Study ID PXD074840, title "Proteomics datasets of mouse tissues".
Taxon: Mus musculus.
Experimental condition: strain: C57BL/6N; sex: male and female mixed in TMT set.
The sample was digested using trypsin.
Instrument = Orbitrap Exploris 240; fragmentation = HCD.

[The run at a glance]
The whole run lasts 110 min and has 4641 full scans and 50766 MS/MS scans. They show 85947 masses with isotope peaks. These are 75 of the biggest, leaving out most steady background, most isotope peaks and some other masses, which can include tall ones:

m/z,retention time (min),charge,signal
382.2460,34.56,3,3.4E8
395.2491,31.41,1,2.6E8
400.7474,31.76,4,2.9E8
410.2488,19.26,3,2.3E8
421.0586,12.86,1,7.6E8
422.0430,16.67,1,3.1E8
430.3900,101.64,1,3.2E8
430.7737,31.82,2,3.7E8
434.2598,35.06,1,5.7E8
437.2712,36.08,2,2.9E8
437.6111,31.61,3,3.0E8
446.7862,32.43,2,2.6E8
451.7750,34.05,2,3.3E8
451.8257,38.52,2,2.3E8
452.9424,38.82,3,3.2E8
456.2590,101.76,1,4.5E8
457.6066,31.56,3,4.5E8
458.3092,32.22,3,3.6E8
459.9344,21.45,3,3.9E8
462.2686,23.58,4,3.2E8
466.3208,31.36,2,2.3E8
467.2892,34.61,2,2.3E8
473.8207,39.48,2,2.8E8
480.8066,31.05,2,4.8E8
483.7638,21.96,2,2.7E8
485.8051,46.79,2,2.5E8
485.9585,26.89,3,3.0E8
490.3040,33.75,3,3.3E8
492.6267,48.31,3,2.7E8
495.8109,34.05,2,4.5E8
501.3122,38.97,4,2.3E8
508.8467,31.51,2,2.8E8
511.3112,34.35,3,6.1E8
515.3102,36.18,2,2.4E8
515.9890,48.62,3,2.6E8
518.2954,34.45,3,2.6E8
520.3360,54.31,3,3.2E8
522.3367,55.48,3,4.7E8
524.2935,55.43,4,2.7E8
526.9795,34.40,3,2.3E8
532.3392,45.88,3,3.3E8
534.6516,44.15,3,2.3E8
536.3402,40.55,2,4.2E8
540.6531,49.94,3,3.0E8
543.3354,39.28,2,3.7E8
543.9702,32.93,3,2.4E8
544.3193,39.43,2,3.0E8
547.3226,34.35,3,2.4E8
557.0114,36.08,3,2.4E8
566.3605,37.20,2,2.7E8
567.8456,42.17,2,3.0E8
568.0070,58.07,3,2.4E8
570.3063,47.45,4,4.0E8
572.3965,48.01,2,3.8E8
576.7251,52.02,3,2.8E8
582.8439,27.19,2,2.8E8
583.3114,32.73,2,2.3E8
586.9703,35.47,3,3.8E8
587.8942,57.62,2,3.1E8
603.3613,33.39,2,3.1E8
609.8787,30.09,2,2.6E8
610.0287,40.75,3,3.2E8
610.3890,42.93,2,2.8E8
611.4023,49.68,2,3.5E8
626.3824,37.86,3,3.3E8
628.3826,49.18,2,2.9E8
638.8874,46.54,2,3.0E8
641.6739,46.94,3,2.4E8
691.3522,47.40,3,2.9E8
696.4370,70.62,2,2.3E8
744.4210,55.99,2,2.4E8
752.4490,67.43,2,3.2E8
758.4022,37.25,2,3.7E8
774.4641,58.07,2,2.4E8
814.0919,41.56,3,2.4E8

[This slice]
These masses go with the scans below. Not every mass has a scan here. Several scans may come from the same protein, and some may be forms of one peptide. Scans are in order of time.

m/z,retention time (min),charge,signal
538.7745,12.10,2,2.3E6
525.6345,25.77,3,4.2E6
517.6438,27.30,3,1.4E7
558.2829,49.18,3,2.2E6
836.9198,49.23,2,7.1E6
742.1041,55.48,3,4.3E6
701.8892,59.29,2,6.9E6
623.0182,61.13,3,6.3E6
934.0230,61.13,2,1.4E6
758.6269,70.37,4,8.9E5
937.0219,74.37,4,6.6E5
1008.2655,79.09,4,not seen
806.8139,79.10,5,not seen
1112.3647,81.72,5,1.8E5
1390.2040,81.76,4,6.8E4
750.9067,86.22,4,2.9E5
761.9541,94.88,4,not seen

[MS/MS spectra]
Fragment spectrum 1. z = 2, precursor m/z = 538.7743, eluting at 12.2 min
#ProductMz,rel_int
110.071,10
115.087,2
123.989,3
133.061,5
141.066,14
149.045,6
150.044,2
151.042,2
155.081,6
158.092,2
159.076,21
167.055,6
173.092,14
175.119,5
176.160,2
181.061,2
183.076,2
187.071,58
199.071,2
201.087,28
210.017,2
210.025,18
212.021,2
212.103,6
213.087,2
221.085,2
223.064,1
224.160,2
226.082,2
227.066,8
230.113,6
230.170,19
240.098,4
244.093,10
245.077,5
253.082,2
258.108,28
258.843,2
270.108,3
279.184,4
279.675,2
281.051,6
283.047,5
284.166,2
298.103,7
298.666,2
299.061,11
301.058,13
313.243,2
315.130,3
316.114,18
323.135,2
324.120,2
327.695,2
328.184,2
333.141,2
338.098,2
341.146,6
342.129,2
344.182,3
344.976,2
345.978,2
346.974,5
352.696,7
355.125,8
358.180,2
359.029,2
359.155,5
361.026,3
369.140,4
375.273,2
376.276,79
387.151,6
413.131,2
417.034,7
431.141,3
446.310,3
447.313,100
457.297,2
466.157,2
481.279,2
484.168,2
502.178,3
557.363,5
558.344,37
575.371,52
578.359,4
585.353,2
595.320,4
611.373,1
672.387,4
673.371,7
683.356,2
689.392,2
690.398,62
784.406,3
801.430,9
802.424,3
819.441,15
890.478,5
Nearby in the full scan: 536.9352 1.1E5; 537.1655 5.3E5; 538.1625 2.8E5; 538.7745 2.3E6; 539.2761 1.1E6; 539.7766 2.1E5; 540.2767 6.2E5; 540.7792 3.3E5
Candidates:
  ADAEDQAK(tmt) (very strong)
Marked peaks:
* 447.313 = y2
* 376.276 = y1
* 690.398 = y4
* 187.071 = b2
* 575.371 = y3
* 558.344 = y3-NH3
* 201.087 = internal-AE
* 258.108 = b3
* 159.076 = a2
* 230.170 = whole tag
* 316.114 = internal-DAE
* 819.441 = y5
* 173.092 = internal-AE-CO
* 244.093 = internal-DQ
* 801.430 = y5-H2O
* 227.066 = internal-ED-H2O
* 298.103 = internal-DAE-H2O
* 673.371 = y4-NH3
* 387.151 = b4
* 230.113 = a3
* 245.077 = internal-ED
* 359.155 = a4
* 890.478 = y6
* 557.363 = y3-H2O
* 369.140 = b4-H2O
* 240.098 = b3-H2O
* 672.387 = y4-H2O
* 315.130 = internal-DQA
* 431.141 = internal-DAED
* 502.178 = b5
* 183.076 = internal-AE-H2O
* 484.168 = b5-H2O

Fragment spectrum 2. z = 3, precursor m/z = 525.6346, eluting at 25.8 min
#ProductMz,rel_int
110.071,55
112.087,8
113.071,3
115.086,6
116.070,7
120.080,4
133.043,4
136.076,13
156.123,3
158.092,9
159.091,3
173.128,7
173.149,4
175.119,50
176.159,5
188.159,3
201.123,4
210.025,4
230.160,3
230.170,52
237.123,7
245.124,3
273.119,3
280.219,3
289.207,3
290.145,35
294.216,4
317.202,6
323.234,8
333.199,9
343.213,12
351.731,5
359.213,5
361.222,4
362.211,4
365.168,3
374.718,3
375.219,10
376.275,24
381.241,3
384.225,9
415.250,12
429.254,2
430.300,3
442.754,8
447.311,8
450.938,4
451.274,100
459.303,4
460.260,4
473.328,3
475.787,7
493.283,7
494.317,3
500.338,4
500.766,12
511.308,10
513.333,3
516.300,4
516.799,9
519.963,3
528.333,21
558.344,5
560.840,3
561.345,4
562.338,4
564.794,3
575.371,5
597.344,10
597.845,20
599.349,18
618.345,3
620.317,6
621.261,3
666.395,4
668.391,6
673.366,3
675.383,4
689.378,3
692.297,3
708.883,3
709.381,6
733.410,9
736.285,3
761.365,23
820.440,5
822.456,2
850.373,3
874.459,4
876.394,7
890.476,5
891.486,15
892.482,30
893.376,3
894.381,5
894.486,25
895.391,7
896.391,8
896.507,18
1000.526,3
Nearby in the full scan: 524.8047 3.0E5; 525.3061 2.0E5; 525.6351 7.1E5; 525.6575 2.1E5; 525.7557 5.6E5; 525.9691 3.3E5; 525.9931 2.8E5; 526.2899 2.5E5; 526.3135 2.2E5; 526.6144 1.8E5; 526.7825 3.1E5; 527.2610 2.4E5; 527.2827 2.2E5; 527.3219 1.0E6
Compared with scan 1, the neutral mass is about 498.35 Da heavier. The peaks in common include that scan's y1, y2, y3 and y6. Moved by the same mass: that scan's b5 to 1000.526 (b7 here).
Candidates:
  (tmt)-IRADAEDQAK(tmt) (strong)
Marked peaks:
* 230.170 = whole tag
* 376.275 = y1
* 500.766 = b7^2
* 343.213 = b4^2
* 447.311 = y2
* 112.087 = Imm-R-NH3
* 668.391 = b4-NH3
* 890.476 = y6
* 575.371 = y3
* 558.344 = y3-NH3
* 1000.526 = b7
* 519.963 = p-NH3^3
* 564.794 = b8^2
* 673.366 = y4-NH3

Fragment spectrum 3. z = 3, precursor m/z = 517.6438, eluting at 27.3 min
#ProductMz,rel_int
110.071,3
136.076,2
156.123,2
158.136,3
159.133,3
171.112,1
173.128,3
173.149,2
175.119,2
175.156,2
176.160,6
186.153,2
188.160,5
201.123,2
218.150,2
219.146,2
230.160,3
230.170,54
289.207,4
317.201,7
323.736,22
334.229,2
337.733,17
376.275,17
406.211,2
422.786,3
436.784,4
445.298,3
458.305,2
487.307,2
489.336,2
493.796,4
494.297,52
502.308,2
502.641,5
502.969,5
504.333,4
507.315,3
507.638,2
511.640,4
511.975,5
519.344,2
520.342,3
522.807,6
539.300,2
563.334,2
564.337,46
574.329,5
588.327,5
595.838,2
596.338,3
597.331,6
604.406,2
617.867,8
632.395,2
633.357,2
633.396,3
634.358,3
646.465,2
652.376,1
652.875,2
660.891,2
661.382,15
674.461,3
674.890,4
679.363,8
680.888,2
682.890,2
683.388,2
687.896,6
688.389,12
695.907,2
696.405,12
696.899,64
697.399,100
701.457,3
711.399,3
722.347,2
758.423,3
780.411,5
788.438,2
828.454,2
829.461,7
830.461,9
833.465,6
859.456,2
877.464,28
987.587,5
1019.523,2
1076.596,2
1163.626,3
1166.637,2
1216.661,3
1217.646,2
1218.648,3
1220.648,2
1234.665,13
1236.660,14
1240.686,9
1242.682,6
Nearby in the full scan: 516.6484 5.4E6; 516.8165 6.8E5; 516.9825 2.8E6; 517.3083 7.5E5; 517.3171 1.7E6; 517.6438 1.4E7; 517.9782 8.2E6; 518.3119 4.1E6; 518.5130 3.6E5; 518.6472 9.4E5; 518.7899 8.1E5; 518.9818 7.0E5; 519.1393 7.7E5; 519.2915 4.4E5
Candidates:
  (tmt)-SK(tmt)PTDGMK(tmt) (very strong)
Marked peaks:
* 230.170 = whole tag
* 494.297 = b5^2
* 564.337 = y3
* 877.464 = y6
* 337.733 = b2^2
* 376.275 = y1
* 617.867 = y7^2
* 679.363 = y4
* 317.201 = b1
* 522.807 = b6^2
* 511.975 = p-H2O^3+i
* 987.587 = b5
* 780.411 = y5
* 588.327 = b7^2
* 289.207 = a1
* 436.784 = b4^2
* 511.640 = p-H2O^3
* 674.461 = b2
* 507.315 = y2
* 859.456 = y6-H2O
* 646.465 = a2

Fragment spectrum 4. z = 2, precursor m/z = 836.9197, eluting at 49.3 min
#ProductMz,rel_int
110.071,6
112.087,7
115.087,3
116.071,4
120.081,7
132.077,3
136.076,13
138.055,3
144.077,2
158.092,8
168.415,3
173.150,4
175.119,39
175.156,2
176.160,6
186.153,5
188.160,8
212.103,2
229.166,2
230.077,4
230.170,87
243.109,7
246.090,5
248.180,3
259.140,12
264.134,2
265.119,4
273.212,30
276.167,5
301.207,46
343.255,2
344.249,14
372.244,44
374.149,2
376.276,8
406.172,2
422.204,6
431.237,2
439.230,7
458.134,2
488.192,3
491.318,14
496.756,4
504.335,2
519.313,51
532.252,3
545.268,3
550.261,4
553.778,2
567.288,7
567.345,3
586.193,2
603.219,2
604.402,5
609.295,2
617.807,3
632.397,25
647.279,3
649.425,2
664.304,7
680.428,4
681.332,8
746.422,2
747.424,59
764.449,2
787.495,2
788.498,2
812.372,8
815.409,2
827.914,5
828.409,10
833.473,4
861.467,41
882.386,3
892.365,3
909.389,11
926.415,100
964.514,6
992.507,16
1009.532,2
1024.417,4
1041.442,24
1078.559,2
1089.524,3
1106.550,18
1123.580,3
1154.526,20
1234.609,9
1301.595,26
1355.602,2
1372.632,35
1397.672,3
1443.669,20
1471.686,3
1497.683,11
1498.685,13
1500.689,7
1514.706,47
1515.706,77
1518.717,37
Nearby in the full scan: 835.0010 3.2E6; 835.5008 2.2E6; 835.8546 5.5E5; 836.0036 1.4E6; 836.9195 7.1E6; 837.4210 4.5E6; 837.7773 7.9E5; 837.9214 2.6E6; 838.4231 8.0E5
Candidates:
  (tmt)-AAFIDNMNQYTR (very strong)
Marked peaks:
* 926.415 = y7
* 230.170 = whole tag
* 747.424 = b5
* 519.313 = b3
* 301.207 = b1
* 372.244 = b2
* 861.467 = b6
* 175.119 = y1
* 1372.632 = y11
* 273.212 = a1
* 1301.595 = y10
* 632.397 = b4
* 1041.442 = y8
* 1154.526 = y9
* 1106.550 = b8
* 992.507 = b7
* 344.249 = a2
* 491.318 = a3
* 136.076 = Imm-Y
* 259.140 = y2-NH3
* 909.389 = y7-NH3
* 828.409 = p-NH3^2
* 1234.609 = b9
* 158.092 = y1-NH3
* 812.372 = y6
* 681.332 = y5
* 567.288 = y4
* 243.109 = internal-NQ
* 439.230 = y3
* 112.087 = Imm-R-NH3
* 120.081 = Imm-F
* 664.304 = y5-NH3
* 964.514 = a7
* 422.204 = y3-NH3
* 276.167 = y2
* 604.402 = a4
* 246.090 = internal-NM
* 827.914 = p-H2O^2
* 833.473 = a6
* 230.077 = internal-DN
* 1024.417 = y8-NH3
* 265.119 = internal-YT
* 550.261 = y4-NH3
* 1089.524 = b8-NH3
* 1397.672 = b10
* 488.192 = internal-NMNQ
* 1355.602 = y11-NH3
* 1078.559 = a8
* 374.149 = internal-MNQ
* 406.172 = internal-NQY

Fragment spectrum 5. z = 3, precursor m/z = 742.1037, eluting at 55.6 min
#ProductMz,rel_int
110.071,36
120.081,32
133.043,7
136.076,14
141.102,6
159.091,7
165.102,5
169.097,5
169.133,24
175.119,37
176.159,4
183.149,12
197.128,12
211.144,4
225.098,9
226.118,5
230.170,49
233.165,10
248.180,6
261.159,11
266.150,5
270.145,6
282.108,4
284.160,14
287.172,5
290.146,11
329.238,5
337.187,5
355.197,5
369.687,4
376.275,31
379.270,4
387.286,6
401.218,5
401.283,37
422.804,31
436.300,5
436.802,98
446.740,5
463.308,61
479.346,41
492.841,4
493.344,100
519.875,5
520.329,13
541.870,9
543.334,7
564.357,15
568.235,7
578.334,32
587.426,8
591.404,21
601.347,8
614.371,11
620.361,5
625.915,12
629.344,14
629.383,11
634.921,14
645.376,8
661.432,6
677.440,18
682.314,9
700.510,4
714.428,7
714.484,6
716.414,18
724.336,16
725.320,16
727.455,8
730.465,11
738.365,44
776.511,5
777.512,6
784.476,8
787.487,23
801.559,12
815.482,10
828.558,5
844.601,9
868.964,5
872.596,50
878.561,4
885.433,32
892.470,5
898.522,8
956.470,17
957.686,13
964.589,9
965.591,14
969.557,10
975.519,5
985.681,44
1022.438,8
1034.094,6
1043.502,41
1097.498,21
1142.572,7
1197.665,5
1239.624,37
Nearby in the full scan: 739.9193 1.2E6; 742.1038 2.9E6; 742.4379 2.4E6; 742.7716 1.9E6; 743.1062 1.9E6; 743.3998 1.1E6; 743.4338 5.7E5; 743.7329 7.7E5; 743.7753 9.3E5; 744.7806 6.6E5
Candidates:
  (tmt)-K(tmt)LTAIPVSAFC(cam)DSK(tmt) (very strong)
Marked peaks:
* 493.344 = b5^2
* 436.802 = b4^2
* 463.308 = y2
* 872.596 = b4
* 230.170 = whole tag
* 738.365 = y4
* 985.681 = b5
* 1043.502 = y7
* 401.283 = b3^2
* 1239.624 = y9
* 120.081 = Imm-F
* 578.334 = y3
* 885.433 = y5
* 376.275 = y1
* 169.133 = internal-PV-CO
* 591.404 = b7^2
* 956.470 = y6
* 634.921 = b8^2
* 284.160 = internal-PVS
* 957.686 = a5
* 801.559 = b3
* 183.149 = internal-IP-CO
* 197.128 = internal-PV
* 625.915 = b8-H2O^2
* 815.482 = b11-NH3^2
* 844.601 = a4
* 541.870 = b6^2
* 587.426 = b1
* 1142.572 = y8
* 133.043 = Imm-C(cam)
* 661.432 = b9-H2O^2
* 266.150 = internal-PVS-H2O
* 355.197 = internal-PVSA
* 211.144 = internal-IP
* 700.510 = b2
* 369.687 = y4^2

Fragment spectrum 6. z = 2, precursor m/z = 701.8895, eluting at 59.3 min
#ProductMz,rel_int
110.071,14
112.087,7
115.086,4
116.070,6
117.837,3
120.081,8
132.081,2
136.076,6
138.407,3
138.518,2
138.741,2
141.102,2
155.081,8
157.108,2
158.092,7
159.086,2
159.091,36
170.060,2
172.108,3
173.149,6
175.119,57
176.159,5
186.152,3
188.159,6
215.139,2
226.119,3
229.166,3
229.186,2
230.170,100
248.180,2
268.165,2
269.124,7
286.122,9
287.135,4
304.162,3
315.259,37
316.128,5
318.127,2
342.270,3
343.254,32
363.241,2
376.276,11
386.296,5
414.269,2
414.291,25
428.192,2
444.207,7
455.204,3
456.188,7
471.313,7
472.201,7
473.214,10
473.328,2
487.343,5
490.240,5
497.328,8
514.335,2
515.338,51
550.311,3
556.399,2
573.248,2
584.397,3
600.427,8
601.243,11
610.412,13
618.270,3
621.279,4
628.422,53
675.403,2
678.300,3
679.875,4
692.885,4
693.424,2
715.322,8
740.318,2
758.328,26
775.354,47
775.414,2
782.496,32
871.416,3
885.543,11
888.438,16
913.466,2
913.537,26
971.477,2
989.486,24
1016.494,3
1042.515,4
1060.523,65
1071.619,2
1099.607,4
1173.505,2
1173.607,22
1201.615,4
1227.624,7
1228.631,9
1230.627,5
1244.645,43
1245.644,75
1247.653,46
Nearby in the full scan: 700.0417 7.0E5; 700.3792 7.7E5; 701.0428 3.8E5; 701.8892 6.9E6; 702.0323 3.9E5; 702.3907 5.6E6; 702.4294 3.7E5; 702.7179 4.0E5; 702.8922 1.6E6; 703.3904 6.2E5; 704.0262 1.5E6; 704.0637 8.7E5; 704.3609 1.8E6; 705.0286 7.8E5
Candidates:
  (tmt)-IATLPGMWER (very strong)
Marked peaks:
* 230.170 = whole tag
* 1060.523 = y9
* 175.119 = y1
* 628.422 = b4
* 515.338 = b3
* 775.354 = y6
* 315.259 = a1
* 159.091 = Imm-W
* 343.254 = b1
* 782.496 = b6
* 758.328 = y6-NH3
* 913.537 = b7
* 414.291 = b2
* 989.486 = y8
* 888.438 = y7
* 610.412 = b4-H2O
* 601.243 = internal-PGMWE
* 885.543 = a7
* 473.214 = y3-NH3
* 286.122 = internal-PGM
* 600.427 = a4
* 155.081 = internal-PG
* 497.328 = b3-H2O
* 472.201 = internal-PGMW
* 158.092 = y1-NH3
* 112.087 = Imm-R-NH3
* 386.296 = a2
* 490.240 = y3
* 487.343 = a3
* 316.128 = internal-WE
* 1042.515 = y9-H2O
* 1099.607 = b8
* 621.279 = y4
* 287.135 = y2-NH3
* 692.885 = p-H2O^2
* 678.300 = y5
* 304.162 = y2
* 871.416 = y7-NH3
* 157.108 = y1-H2O
* 215.139 = internal-TL
* 318.127 = internal-MW
* 268.165 = internal-LPG
* 1071.619 = a8
* 971.477 = y8-H2O

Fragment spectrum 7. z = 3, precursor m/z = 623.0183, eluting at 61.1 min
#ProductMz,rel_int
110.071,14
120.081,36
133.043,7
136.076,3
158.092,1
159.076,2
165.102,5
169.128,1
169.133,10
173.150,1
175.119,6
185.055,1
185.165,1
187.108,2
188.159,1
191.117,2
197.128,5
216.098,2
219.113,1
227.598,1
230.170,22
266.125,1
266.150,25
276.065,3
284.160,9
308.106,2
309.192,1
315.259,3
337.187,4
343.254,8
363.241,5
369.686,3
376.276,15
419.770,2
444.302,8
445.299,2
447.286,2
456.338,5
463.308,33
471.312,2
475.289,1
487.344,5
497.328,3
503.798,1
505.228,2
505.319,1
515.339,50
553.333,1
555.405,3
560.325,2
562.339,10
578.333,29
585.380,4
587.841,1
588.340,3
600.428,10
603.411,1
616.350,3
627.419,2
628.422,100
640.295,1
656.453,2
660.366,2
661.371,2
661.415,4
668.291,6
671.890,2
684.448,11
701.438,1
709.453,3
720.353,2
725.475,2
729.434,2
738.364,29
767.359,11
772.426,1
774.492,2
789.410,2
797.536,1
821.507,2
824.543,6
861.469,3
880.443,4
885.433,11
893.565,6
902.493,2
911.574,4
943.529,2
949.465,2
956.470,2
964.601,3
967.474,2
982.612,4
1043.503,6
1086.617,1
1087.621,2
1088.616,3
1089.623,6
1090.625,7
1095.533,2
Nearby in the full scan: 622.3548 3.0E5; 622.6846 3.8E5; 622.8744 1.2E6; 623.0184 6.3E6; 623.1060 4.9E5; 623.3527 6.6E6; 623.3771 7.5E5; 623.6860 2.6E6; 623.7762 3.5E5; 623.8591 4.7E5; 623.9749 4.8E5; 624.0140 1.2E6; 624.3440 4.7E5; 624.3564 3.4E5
Against scan 5, the neutral mass is about 357.26 Da lighter. The peaks in common include that scan's y1, y2, y3, y4, y4^2, y5, y6 and y7. Moved by the same mass: that scan's b2 to 343.254 (b1 here), b3 to 444.302 (b2 here), b4 to 515.339 (b3 here), b5 to 628.422 (b4 here).
Candidates:
  (tmt)-LTAIPVSAFC(cam)DSK(tmt) (very strong)
Marked peaks:
* 628.422 = b4
* 515.339 = b3
* 120.081 = Imm-F
* 463.308 = y2
* 738.364 = y4
* 578.333 = y3
* 266.150 = internal-PVS-H2O
* 230.170 = whole tag
* 376.276 = y1
* 885.433 = y5
* 600.428 = a4
* 169.133 = internal-PV-CO
* 284.160 = internal-PVS
* 444.302 = b2
* 343.254 = b1
* 133.043 = Imm-C(cam)
* 893.565 = b7-H2O
* 1043.503 = y7
* 824.543 = b6
* 197.128 = internal-PV
* 487.344 = a3
* 911.574 = b7
* 982.612 = b8
* 276.065 = internal-C(cam)D
* 369.686 = y4^2
* 315.259 = a1
* 497.328 = b3-H2O
* 964.601 = b8-H2O
* 956.470 = y6
* 191.117 = internal-AF-CO
* 560.325 = y3-H2O
* 725.475 = b5
* 308.106 = internal-FC(cam)
* 720.353 = y4-H2O
* 159.076 = internal-SA
* 187.108 = internal-VS
* 445.299 = y2-H2O
* 219.113 = internal-AF
Likely interfering peptide: (tmt)-LLEVLSGER (2+, m/z 622.87): y1 175.119, b2 456.338, b3 585.380, y6 660.366, b4 684.448, y7 789.410, b5 797.536, y8 902.493

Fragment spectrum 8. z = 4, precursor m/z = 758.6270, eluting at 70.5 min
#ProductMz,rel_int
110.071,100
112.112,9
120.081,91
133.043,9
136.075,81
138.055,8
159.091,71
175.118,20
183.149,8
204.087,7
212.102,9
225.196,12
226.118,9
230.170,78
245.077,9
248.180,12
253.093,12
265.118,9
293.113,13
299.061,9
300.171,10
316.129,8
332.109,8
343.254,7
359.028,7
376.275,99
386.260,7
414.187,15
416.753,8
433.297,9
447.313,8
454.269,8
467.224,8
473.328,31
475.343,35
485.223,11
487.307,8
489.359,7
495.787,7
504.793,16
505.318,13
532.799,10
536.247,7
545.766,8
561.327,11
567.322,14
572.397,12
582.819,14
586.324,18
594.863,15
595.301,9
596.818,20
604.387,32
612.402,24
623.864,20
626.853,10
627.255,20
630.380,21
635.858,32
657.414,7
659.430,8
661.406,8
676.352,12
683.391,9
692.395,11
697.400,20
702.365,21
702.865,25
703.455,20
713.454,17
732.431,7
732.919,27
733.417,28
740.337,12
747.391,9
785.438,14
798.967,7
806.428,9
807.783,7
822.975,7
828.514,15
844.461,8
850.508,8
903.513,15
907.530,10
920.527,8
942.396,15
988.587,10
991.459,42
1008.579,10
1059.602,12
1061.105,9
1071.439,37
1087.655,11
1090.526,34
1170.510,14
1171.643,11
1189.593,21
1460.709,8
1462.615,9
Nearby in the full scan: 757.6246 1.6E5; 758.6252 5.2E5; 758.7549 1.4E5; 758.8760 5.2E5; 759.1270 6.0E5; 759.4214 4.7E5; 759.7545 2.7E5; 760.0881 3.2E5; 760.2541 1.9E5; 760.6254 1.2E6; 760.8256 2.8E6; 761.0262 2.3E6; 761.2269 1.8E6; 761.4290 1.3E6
Candidates:
  HDTLC(cam)ISDEVYEWLVYTGHTHVK(tmt) (very strong)
Marked peaks:
* 110.071 = Imm-H
* 376.275 = y1
* 136.075 = Imm-Y
* 230.170 = whole tag
* 159.091 = Imm-W
* 1071.439 = b9
* 475.343 = y2
* 635.858 = y9^2
* 612.402 = y3
* 627.255 = b5
* 586.324 = y8^2
* 713.454 = y4
* 504.793 = y7^2
* 414.187 = b7^2
* 942.396 = b8
* 1170.510 = b10
* 785.438 = y11^2
* 293.113 = internal-YE
* 740.337 = b6
* 253.093 = b2
* 1171.643 = y8
* 692.395 = y10^2
* 300.171 = internal-WL
* 907.530 = y6
* 626.853 = y9-H2O^2
* 1008.579 = y7
* 1462.615 = b12
* 265.118 = internal-YT
* 683.391 = y10-H2O^2
* 245.077 = internal-DE
* 133.043 = Imm-C(cam)
* 316.129 = internal-EW
* 850.508 = y5
* 454.269 = y6^2
* 416.753 = y5-H2O^2
* 467.224 = b4
* 332.109 = internal-SDE
* 495.787 = y7-H2O^2

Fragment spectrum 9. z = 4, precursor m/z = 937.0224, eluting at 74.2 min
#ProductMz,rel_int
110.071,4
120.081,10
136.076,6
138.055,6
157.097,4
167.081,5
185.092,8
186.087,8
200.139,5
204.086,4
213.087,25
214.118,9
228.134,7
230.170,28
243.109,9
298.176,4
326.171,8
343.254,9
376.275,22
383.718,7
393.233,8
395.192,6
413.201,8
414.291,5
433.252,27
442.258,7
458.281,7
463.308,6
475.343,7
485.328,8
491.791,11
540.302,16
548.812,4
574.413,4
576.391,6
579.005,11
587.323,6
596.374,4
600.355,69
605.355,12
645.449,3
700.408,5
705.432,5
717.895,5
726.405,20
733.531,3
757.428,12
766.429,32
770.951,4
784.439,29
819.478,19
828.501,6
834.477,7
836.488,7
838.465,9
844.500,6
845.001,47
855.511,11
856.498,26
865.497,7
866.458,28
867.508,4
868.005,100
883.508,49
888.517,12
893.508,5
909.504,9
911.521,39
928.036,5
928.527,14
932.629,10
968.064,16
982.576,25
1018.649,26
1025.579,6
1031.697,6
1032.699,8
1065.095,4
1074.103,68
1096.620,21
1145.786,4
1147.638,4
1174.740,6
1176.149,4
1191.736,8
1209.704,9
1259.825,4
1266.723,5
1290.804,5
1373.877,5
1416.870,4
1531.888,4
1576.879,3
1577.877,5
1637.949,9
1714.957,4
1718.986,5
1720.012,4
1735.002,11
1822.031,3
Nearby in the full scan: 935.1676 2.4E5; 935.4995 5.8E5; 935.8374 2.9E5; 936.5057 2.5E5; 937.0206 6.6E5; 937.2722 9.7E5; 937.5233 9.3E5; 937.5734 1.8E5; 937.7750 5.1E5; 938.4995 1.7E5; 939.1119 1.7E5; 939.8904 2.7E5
Candidates:
  (tmt)-LAADPSVVNLGQGFPDISPPSYVK(tmt)EELSK(tmt) (very strong)
Marked peaks:
* 868.005 = y11^2
* 600.355 = b4
* 1074.103 = y15^2
* 883.508 = b7
* 911.521 = y12^2
* 766.429 = b6-H2O
* 784.439 = b6
* 230.170 = whole tag
* 982.576 = b8
* 213.087 = internal-DP
* 376.275 = y1
* 1096.620 = b9
* 819.478 = y10^2
* 968.064 = y13^2
* 1735.002 = y11
* 579.005 = y11^3
* 855.511 = a7
* 120.081 = Imm-F
* 343.254 = b1
* 1637.949 = y10
* 214.118 = internal-VN
* 1209.704 = b10
* 243.109 = internal-GQG
* 186.087 = internal-GQ
* 413.201 = internal-PDIS
* 185.092 = internal-PS
* 485.328 = b3
* 1191.736 = y6
* 326.171 = internal-PDI
* 865.497 = b7-H2O
* 834.477 = y5
* 228.134 = internal-NL
* 463.308 = y2
* 1025.579 = y14^2
* 136.076 = Imm-Y
* 576.391 = y3
* 1266.723 = b11
* 414.291 = b2
* 1290.804 = y7
* 705.432 = y4
* 167.081 = internal-PS-H2O
* 200.139 = internal-NL-CO
* 770.951 = y9^2
* 157.097 = internal-PS-CO
* 1147.638 = y16^2
* 1176.149 = y17^2
* 596.374 = y6^2
* 298.176 = internal-ISP
* 1065.095 = y15-H2O^2
* 1822.031 = y12
Likely interfering peptide: (tmt)-LDELGVPLYAVVK(tmt) (2+, m/z 937.57): b2 458.281, y2 475.343, y3 574.413, b3 587.323, y4 645.449, b4 700.408, b5 757.428, b6 856.498, y7 1018.649, y9 1174.740, y11 1416.870, y12 1531.888

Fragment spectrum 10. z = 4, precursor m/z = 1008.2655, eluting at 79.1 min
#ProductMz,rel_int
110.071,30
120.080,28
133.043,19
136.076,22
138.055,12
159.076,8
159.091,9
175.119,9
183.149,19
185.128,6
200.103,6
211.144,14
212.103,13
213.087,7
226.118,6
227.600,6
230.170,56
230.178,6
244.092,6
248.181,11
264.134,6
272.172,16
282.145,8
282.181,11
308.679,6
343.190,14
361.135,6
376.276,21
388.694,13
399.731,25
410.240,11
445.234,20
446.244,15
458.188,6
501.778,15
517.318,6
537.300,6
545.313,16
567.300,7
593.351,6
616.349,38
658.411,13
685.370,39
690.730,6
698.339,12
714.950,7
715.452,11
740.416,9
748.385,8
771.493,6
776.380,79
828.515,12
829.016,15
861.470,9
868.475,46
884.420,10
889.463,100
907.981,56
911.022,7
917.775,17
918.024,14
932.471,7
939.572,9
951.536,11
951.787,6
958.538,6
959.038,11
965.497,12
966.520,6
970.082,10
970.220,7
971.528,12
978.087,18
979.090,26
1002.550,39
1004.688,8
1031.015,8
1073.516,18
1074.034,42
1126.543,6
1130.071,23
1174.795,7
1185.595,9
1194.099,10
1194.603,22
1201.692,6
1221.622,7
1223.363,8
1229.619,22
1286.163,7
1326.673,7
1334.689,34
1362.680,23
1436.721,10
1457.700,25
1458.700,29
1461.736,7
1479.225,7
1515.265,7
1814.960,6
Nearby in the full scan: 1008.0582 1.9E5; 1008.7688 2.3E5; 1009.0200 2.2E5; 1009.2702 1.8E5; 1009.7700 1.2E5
Candidates:
  (tmt)-SEVAC(cam)LLASSDPLAQISEDK(tmt)PYAELWMGTHPR (very strong)
Marked peaks:
* 889.463 = b6
* 776.380 = b5
* 907.981 = y13^2
* 230.170 = whole tag
* 1002.550 = b7
* 616.349 = b4
* 1334.689 = y21^2
* 110.071 = Imm-H
* 1458.700 = y12+i
* 1457.700 = y12
* 1130.071 = y17^2
* 1362.680 = b11
* 136.076 = Imm-Y
* 1194.603 = y18^2+i
* 1229.619 = y19^2
* 133.043 = Imm-C(cam)
* 183.149 = internal-PL-CO
* 272.172 = y2
* 545.313 = b3
* 446.244 = b2
* 211.144 = internal-PL
* 698.339 = y6
* 965.497 = y14^2
* 410.240 = internal-PLAQ
* 282.181 = internal-PLA
* 1194.099 = y18^2
* 884.420 = y7
* 159.091 = Imm-W
* 1185.595 = y18-NH3^2
* 175.119 = y1
* 861.470 = a6
* 748.385 = a5
* 159.076 = internal-AS
* 213.087 = internal-DP
* 567.300 = y5
* 1286.163 = y20^2
* 1479.225 = y24^2
* 517.318 = a3
* 361.135 = internal-ASSD
* 185.128 = internal-LA
* 1814.960 = y13
* 200.103 = internal-AQ
* 1126.543 = y9

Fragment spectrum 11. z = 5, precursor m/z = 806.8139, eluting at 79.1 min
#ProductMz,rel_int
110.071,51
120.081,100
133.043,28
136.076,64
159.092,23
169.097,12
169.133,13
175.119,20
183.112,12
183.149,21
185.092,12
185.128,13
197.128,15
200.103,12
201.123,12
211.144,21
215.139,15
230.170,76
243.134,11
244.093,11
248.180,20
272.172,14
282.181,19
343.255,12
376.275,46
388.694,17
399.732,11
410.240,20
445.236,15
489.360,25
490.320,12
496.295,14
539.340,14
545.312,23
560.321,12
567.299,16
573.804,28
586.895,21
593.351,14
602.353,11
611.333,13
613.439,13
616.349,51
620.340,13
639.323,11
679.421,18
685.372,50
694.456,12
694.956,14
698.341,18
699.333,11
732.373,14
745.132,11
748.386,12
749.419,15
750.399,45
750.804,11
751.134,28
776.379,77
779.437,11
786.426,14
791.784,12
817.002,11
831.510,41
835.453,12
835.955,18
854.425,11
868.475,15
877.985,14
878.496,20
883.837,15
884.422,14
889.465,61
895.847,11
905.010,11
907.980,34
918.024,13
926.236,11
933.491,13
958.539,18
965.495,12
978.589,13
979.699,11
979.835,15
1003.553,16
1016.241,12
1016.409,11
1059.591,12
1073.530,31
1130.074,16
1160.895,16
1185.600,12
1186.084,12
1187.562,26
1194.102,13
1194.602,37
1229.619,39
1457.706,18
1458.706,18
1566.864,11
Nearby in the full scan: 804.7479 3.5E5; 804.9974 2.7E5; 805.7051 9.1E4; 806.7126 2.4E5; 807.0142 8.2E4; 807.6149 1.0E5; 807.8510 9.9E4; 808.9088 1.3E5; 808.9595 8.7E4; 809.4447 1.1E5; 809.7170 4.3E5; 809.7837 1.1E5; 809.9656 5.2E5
Same neutral mass as scan 10, in a different charge state and at about the same time. Recurring here: scan 10's y6, y7, y12, y13^2, y14^2, y17^2, y18^2 and y19^2.
Candidates:
  (tmt)-SEVAC(cam)LLASSDPLAQISEDK(tmt)PYAELWMGTHPR (very strong)
Marked peaks:
* 776.379 = b5
* 230.170 = whole tag
* 136.076 = Imm-Y
* 889.465 = b6
* 110.071 = Imm-H
* 616.349 = b4
* 1229.619 = y19^2
* 1194.602 = y18^2+i
* 907.980 = y13^2
* 1073.530 = y16^2
* 133.043 = Imm-C(cam)
* 159.092 = Imm-W
* 545.312 = b3
* 410.240 = internal-PLAQ
* 175.119 = y1
* 282.181 = internal-PLA
* 1458.706 = y12+i
* 698.341 = y6
* 1457.706 = y12
* 1130.074 = y17^2
* 567.299 = y5
* 884.422 = y7
* 272.172 = y2
* 1194.102 = y18^2
* 748.386 = a5
* 965.495 = y14^2
* 1185.600 = y18-NH3^2

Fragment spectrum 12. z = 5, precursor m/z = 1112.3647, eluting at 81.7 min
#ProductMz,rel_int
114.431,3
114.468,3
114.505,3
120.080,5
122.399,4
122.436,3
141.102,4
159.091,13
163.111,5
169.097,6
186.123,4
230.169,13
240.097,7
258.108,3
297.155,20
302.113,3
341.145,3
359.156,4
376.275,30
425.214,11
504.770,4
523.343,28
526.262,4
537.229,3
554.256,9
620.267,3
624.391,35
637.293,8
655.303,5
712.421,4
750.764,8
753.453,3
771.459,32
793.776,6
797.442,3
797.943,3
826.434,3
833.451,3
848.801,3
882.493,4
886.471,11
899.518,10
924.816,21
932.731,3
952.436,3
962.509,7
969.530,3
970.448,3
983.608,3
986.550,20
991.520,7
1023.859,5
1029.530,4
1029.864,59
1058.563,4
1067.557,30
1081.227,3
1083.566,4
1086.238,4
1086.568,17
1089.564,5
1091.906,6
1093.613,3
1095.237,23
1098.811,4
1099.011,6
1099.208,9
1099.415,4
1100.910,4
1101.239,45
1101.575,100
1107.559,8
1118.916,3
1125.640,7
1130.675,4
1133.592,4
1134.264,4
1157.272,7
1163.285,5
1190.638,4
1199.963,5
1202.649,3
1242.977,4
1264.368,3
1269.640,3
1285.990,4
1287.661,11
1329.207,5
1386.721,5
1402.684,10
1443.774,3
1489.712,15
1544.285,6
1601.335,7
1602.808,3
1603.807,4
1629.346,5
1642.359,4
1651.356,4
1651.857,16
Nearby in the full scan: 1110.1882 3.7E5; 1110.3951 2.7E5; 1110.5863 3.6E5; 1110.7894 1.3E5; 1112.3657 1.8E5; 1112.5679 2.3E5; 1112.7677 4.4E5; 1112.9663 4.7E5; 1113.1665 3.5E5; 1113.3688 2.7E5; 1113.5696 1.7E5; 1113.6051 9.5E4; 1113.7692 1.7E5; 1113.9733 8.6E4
Candidates:
  (tmt)-GLATFC(cam)LDK(tmt)EALK(tmt)DEYDDLSDLTPAQQETLSDWDSQFTFK(tmt) (very strong)
Marked peaks:
* 1101.575 = y7
* 1029.864 = b21^3
* 1101.239 = b23^3
* 624.391 = y3
* 771.459 = y4
* 376.275 = y1
* 1067.557 = b22^3
* 523.343 = y2
* 924.816 = b18^3
* 986.550 = y6
* 297.155 = internal-PAQ
* 1651.857 = b23^2+i
* 1489.712 = y10
* 159.091 = Imm-W
* 230.169 = whole tag
* 1287.661 = y8
* 886.471 = b17^3
* 425.214 = internal-PAQQ
* 899.518 = y5
* 1402.684 = y9
* 554.256 = internal-PAQQE
* 750.764 = b14^3
* 1107.559 = b8
* 962.509 = b19^3
* 1125.640 = b14^2
* 1157.272 = b25^3
* 240.097 = internal-QE-H2O
* 991.520 = b20^3
* 1544.285 = b21^2
* 793.776 = b15^3
* 169.097 = internal-PA
* 1329.207 = b17^2
* 1386.721 = b18^2
* 120.080 = Imm-F
* 1089.564 = b8-H2O
* 1199.963 = b26^3
* 655.303 = internal-PAQQET
* 1133.592 = b24^3
* 359.156 = internal-QET
* 1651.356 = b23^2
* 712.421 = b13^3
* 1642.359 = b23-H2O^2
* 1083.566 = y7-H2O
* 882.493 = y5-NH3
* 1603.807 = y11+i
* 141.102 = internal-PA-CO
* 341.145 = internal-QET-H2O
* 797.943 = b10^2+i
* 302.113 = internal-DW
* 258.108 = internal-QE
* 797.442 = b10^2
* 969.530 = y6-NH3
* 1602.808 = y11
* 1269.640 = y8-H2O
* 753.453 = y4-H2O

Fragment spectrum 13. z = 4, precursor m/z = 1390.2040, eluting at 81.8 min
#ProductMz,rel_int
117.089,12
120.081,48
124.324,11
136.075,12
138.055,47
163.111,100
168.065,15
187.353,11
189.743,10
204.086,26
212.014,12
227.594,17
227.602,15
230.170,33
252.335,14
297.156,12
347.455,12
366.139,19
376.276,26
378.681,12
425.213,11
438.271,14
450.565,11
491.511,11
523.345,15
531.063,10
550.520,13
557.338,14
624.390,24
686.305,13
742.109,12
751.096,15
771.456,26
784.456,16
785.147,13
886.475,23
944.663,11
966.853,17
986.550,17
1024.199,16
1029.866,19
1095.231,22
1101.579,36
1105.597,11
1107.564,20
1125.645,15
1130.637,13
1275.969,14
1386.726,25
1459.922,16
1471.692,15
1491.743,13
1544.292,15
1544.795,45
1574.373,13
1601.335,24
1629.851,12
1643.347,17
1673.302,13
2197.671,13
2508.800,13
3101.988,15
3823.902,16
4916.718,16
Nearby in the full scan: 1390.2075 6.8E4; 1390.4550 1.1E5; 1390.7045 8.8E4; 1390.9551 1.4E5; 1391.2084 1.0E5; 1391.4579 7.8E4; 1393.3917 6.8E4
Same neutral mass as scan 12, at another charge and at about the same time. Recurring here: that scan's b21^2, b21^3, y1, y2, y3, y4, y6 and y7.
Candidates:
  (tmt)-GLATFC(cam)LDK(tmt)EALK(tmt)DEYDDLSDLTPAQQETLSDWDSQFTFK(tmt) (strong)
Marked peaks:
* 120.081 = Imm-F
* 1544.795 = b21^2+i
* 1101.579 = y7
* 230.170 = whole tag
* 376.276 = y1
* 771.456 = y4
* 1386.726 = b18^2
* 624.390 = y3
* 886.475 = b17^3
* 1107.564 = b8
* 1029.866 = b21^3
* 986.550 = y6
* 1544.292 = b21^2
* 523.345 = y2
* 1125.645 = b14^2
* 297.156 = internal-PAQ
* 136.075 = Imm-Y
* 425.213 = internal-PAQQ

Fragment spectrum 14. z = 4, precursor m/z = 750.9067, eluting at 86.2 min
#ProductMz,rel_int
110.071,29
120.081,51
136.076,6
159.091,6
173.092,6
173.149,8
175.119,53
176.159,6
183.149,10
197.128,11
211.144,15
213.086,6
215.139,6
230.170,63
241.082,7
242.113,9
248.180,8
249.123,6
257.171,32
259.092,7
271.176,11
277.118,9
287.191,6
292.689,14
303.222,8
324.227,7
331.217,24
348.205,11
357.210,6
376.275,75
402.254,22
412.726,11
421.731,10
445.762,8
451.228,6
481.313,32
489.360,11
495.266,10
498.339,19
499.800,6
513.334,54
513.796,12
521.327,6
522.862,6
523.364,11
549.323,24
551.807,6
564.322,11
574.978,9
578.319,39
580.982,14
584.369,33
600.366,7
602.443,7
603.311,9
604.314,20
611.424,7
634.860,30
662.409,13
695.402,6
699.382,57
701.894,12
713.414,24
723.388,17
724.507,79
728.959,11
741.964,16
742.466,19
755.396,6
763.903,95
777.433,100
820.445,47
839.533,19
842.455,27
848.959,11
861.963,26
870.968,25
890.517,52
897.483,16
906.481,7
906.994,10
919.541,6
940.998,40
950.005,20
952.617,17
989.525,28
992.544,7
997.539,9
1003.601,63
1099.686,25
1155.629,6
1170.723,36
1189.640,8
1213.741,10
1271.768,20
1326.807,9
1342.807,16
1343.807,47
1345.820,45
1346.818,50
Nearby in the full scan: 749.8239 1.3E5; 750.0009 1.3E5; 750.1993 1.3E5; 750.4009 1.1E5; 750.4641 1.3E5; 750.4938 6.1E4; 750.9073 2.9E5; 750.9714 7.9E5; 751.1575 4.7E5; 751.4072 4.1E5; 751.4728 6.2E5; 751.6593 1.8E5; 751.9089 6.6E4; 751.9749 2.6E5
Candidates:
  (tmt)-VRDQLGQELEELTASLFEEAHK(tmt) (very strong)
Marked peaks:
* 763.903 = b11^2
* 376.275 = y1
* 230.170 = whole tag
* 699.382 = b10^2
* 513.334 = y2
* 120.081 = Imm-F
* 820.445 = b12^2
* 940.998 = b15-H2O^2
* 578.319 = b8^2
* 584.369 = y3
* 257.171 = y2^2
* 634.860 = b9^2
* 110.071 = Imm-H
* 989.525 = y6
* 842.455 = y5
* 861.963 = b13-H2O^2
* 870.968 = b13^2
* 713.414 = y4
* 950.005 = b15^2
* 897.483 = b14-H2O^2
* 292.689 = y3^2
* 513.796 = b7^2
* 197.128 = internal-LT-H2O
* 348.205 = y4-H2O^2
* 412.726 = y5-H2O^2
* 495.266 = y6^2
* 421.731 = y5^2
* 277.118 = internal-FE
* 997.539 = b16-H2O^2
* 1189.640 = y8
* 906.481 = b14^2
* 241.082 = internal-EE-H2O
* 600.366 = b3
* 259.092 = internal-EE
* 215.139 = internal-LT
* 551.807 = y7^2
* 1155.629 = b8
* 357.210 = y4^2
* 249.123 = internal-FE-CO
* 755.396 = b11-NH3^2
* 173.092 = internal-TA
* 695.402 = y4-H2O
Likely interfering peptide: (tmt)-TAFLDLLPLIR (2+, m/z 750.97): y1 175.119, b2 402.254, y4 498.339, b3 549.323, y5 611.424, b4 662.409, y6 724.507, b5 777.433, y7 839.533, b6 890.517, y8 952.617, b7 1003.601, y9 1099.686, y10 1170.723, b9 1213.741

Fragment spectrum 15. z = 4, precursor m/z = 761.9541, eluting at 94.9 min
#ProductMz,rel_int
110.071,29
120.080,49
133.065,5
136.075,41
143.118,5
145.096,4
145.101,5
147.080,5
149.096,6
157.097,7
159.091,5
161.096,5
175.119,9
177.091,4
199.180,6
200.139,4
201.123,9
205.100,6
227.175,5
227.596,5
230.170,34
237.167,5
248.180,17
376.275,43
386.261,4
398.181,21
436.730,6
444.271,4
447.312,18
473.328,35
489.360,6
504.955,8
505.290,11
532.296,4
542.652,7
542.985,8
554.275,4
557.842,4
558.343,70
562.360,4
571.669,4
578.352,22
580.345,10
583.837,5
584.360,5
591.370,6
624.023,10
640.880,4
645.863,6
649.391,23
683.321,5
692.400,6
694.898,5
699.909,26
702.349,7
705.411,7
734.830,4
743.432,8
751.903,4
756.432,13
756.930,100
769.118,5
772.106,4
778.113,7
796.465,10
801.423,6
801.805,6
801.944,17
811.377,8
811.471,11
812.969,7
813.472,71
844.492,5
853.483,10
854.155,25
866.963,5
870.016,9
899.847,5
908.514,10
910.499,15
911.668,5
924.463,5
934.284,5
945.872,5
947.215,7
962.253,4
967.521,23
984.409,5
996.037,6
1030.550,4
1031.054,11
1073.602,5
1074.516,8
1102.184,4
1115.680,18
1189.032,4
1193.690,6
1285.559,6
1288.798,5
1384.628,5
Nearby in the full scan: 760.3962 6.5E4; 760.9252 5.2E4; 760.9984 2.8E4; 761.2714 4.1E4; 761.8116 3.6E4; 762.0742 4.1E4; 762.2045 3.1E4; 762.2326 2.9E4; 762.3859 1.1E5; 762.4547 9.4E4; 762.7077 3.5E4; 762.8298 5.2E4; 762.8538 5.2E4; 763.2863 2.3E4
Candidates:
  (tmt)-K(tmt)AQETVPWNIILLLGGGFAMAK(tmt) (very strong)
Marked peaks:
* 756.930 = b9^2
* 813.472 = b10^2
* 558.343 = b6^2
* 120.080 = Imm-F
* 376.275 = y1
* 230.170 = whole tag
* 699.909 = b8^2
* 967.521 = y8
* 649.391 = y4
* 578.352 = y3
* 398.181 = internal-PWN
* 1115.680 = b6
* 447.312 = y2
* 910.499 = y7
* 908.514 = y15-NH3^2
* 853.483 = y6
* 870.016 = b11^2
* 201.123 = internal-TV
* 199.180 = internal-II-CO
* 1193.690 = y10
* 227.175 = internal-II
* 159.091 = Imm-W
* 532.296 = y9-NH3^2

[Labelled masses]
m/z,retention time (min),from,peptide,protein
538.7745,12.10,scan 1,ADAEDQAK(tmt),Slc13a3
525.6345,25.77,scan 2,(tmt)-IRADAEDQAK(tmt),Slc13a3
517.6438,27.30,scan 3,(tmt)-SK(tmt)PTDGMK(tmt),Kyat3
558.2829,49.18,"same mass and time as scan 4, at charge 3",(tmt)-AAFIDNMNQYTR,Kyat3
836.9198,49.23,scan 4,(tmt)-AAFIDNMNQYTR,Kyat3
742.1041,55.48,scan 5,(tmt)-K(tmt)LTAIPVSAFC(cam)DSK(tmt),Kyat3
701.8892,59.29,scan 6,(tmt)-IATLPGMWER,Kyat3
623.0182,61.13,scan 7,(tmt)-LTAIPVSAFC(cam)DSK(tmt),Kyat3
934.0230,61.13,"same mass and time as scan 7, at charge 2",(tmt)-LTAIPVSAFC(cam)DSK(tmt),Kyat3
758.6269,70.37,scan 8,HDTLC(cam)ISDEVYEWLVYTGHTHVK(tmt),Kyat3
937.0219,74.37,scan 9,(tmt)-LAADPSVVNLGQGFPDISPPSYVK(tmt)EELSK(tmt),Kyat3
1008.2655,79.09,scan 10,(tmt)-SEVAC(cam)LLASSDPLAQISEDK(tmt)PYAELWMGTHPR,Mpi
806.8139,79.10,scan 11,(tmt)-SEVAC(cam)LLASSDPLAQISEDK(tmt)PYAELWMGTHPR,Mpi
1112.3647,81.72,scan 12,(tmt)-GLATFC(cam)LDK(tmt)EALK(tmt)DEYDDLSDLTPAQQETLSDWDSQFTFK(tmt),Pgrmc1
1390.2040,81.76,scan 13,(tmt)-GLATFC(cam)LDK(tmt)EALK(tmt)DEYDDLSDLTPAQQETLSDWDSQFTFK(tmt),Pgrmc1
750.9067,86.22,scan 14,(tmt)-VRDQLGQELEELTASLFEEAHK(tmt),Rab3ip
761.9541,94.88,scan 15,(tmt)-K(tmt)AQETVPWNIILLLGGGFAMAK(tmt),Slc13a3

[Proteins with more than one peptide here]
- Scans 1, 2 and 15: 3 peptides of Na(+)/dicarboxylate cotransporter 3 (Slc13a3, Q91Y63). These scans cover residues 314-323 and 418-439 of its 600 residues.
- Scans 3, 4, 5, 6, 7, 8 and 9: 7 peptides of Kynurenine--oxoglutarate transaminase 3 (Kyat3, Q71RI9). These scans cover residues 60-100, 181-188, 240-272 and 407-420 of its 455 residues.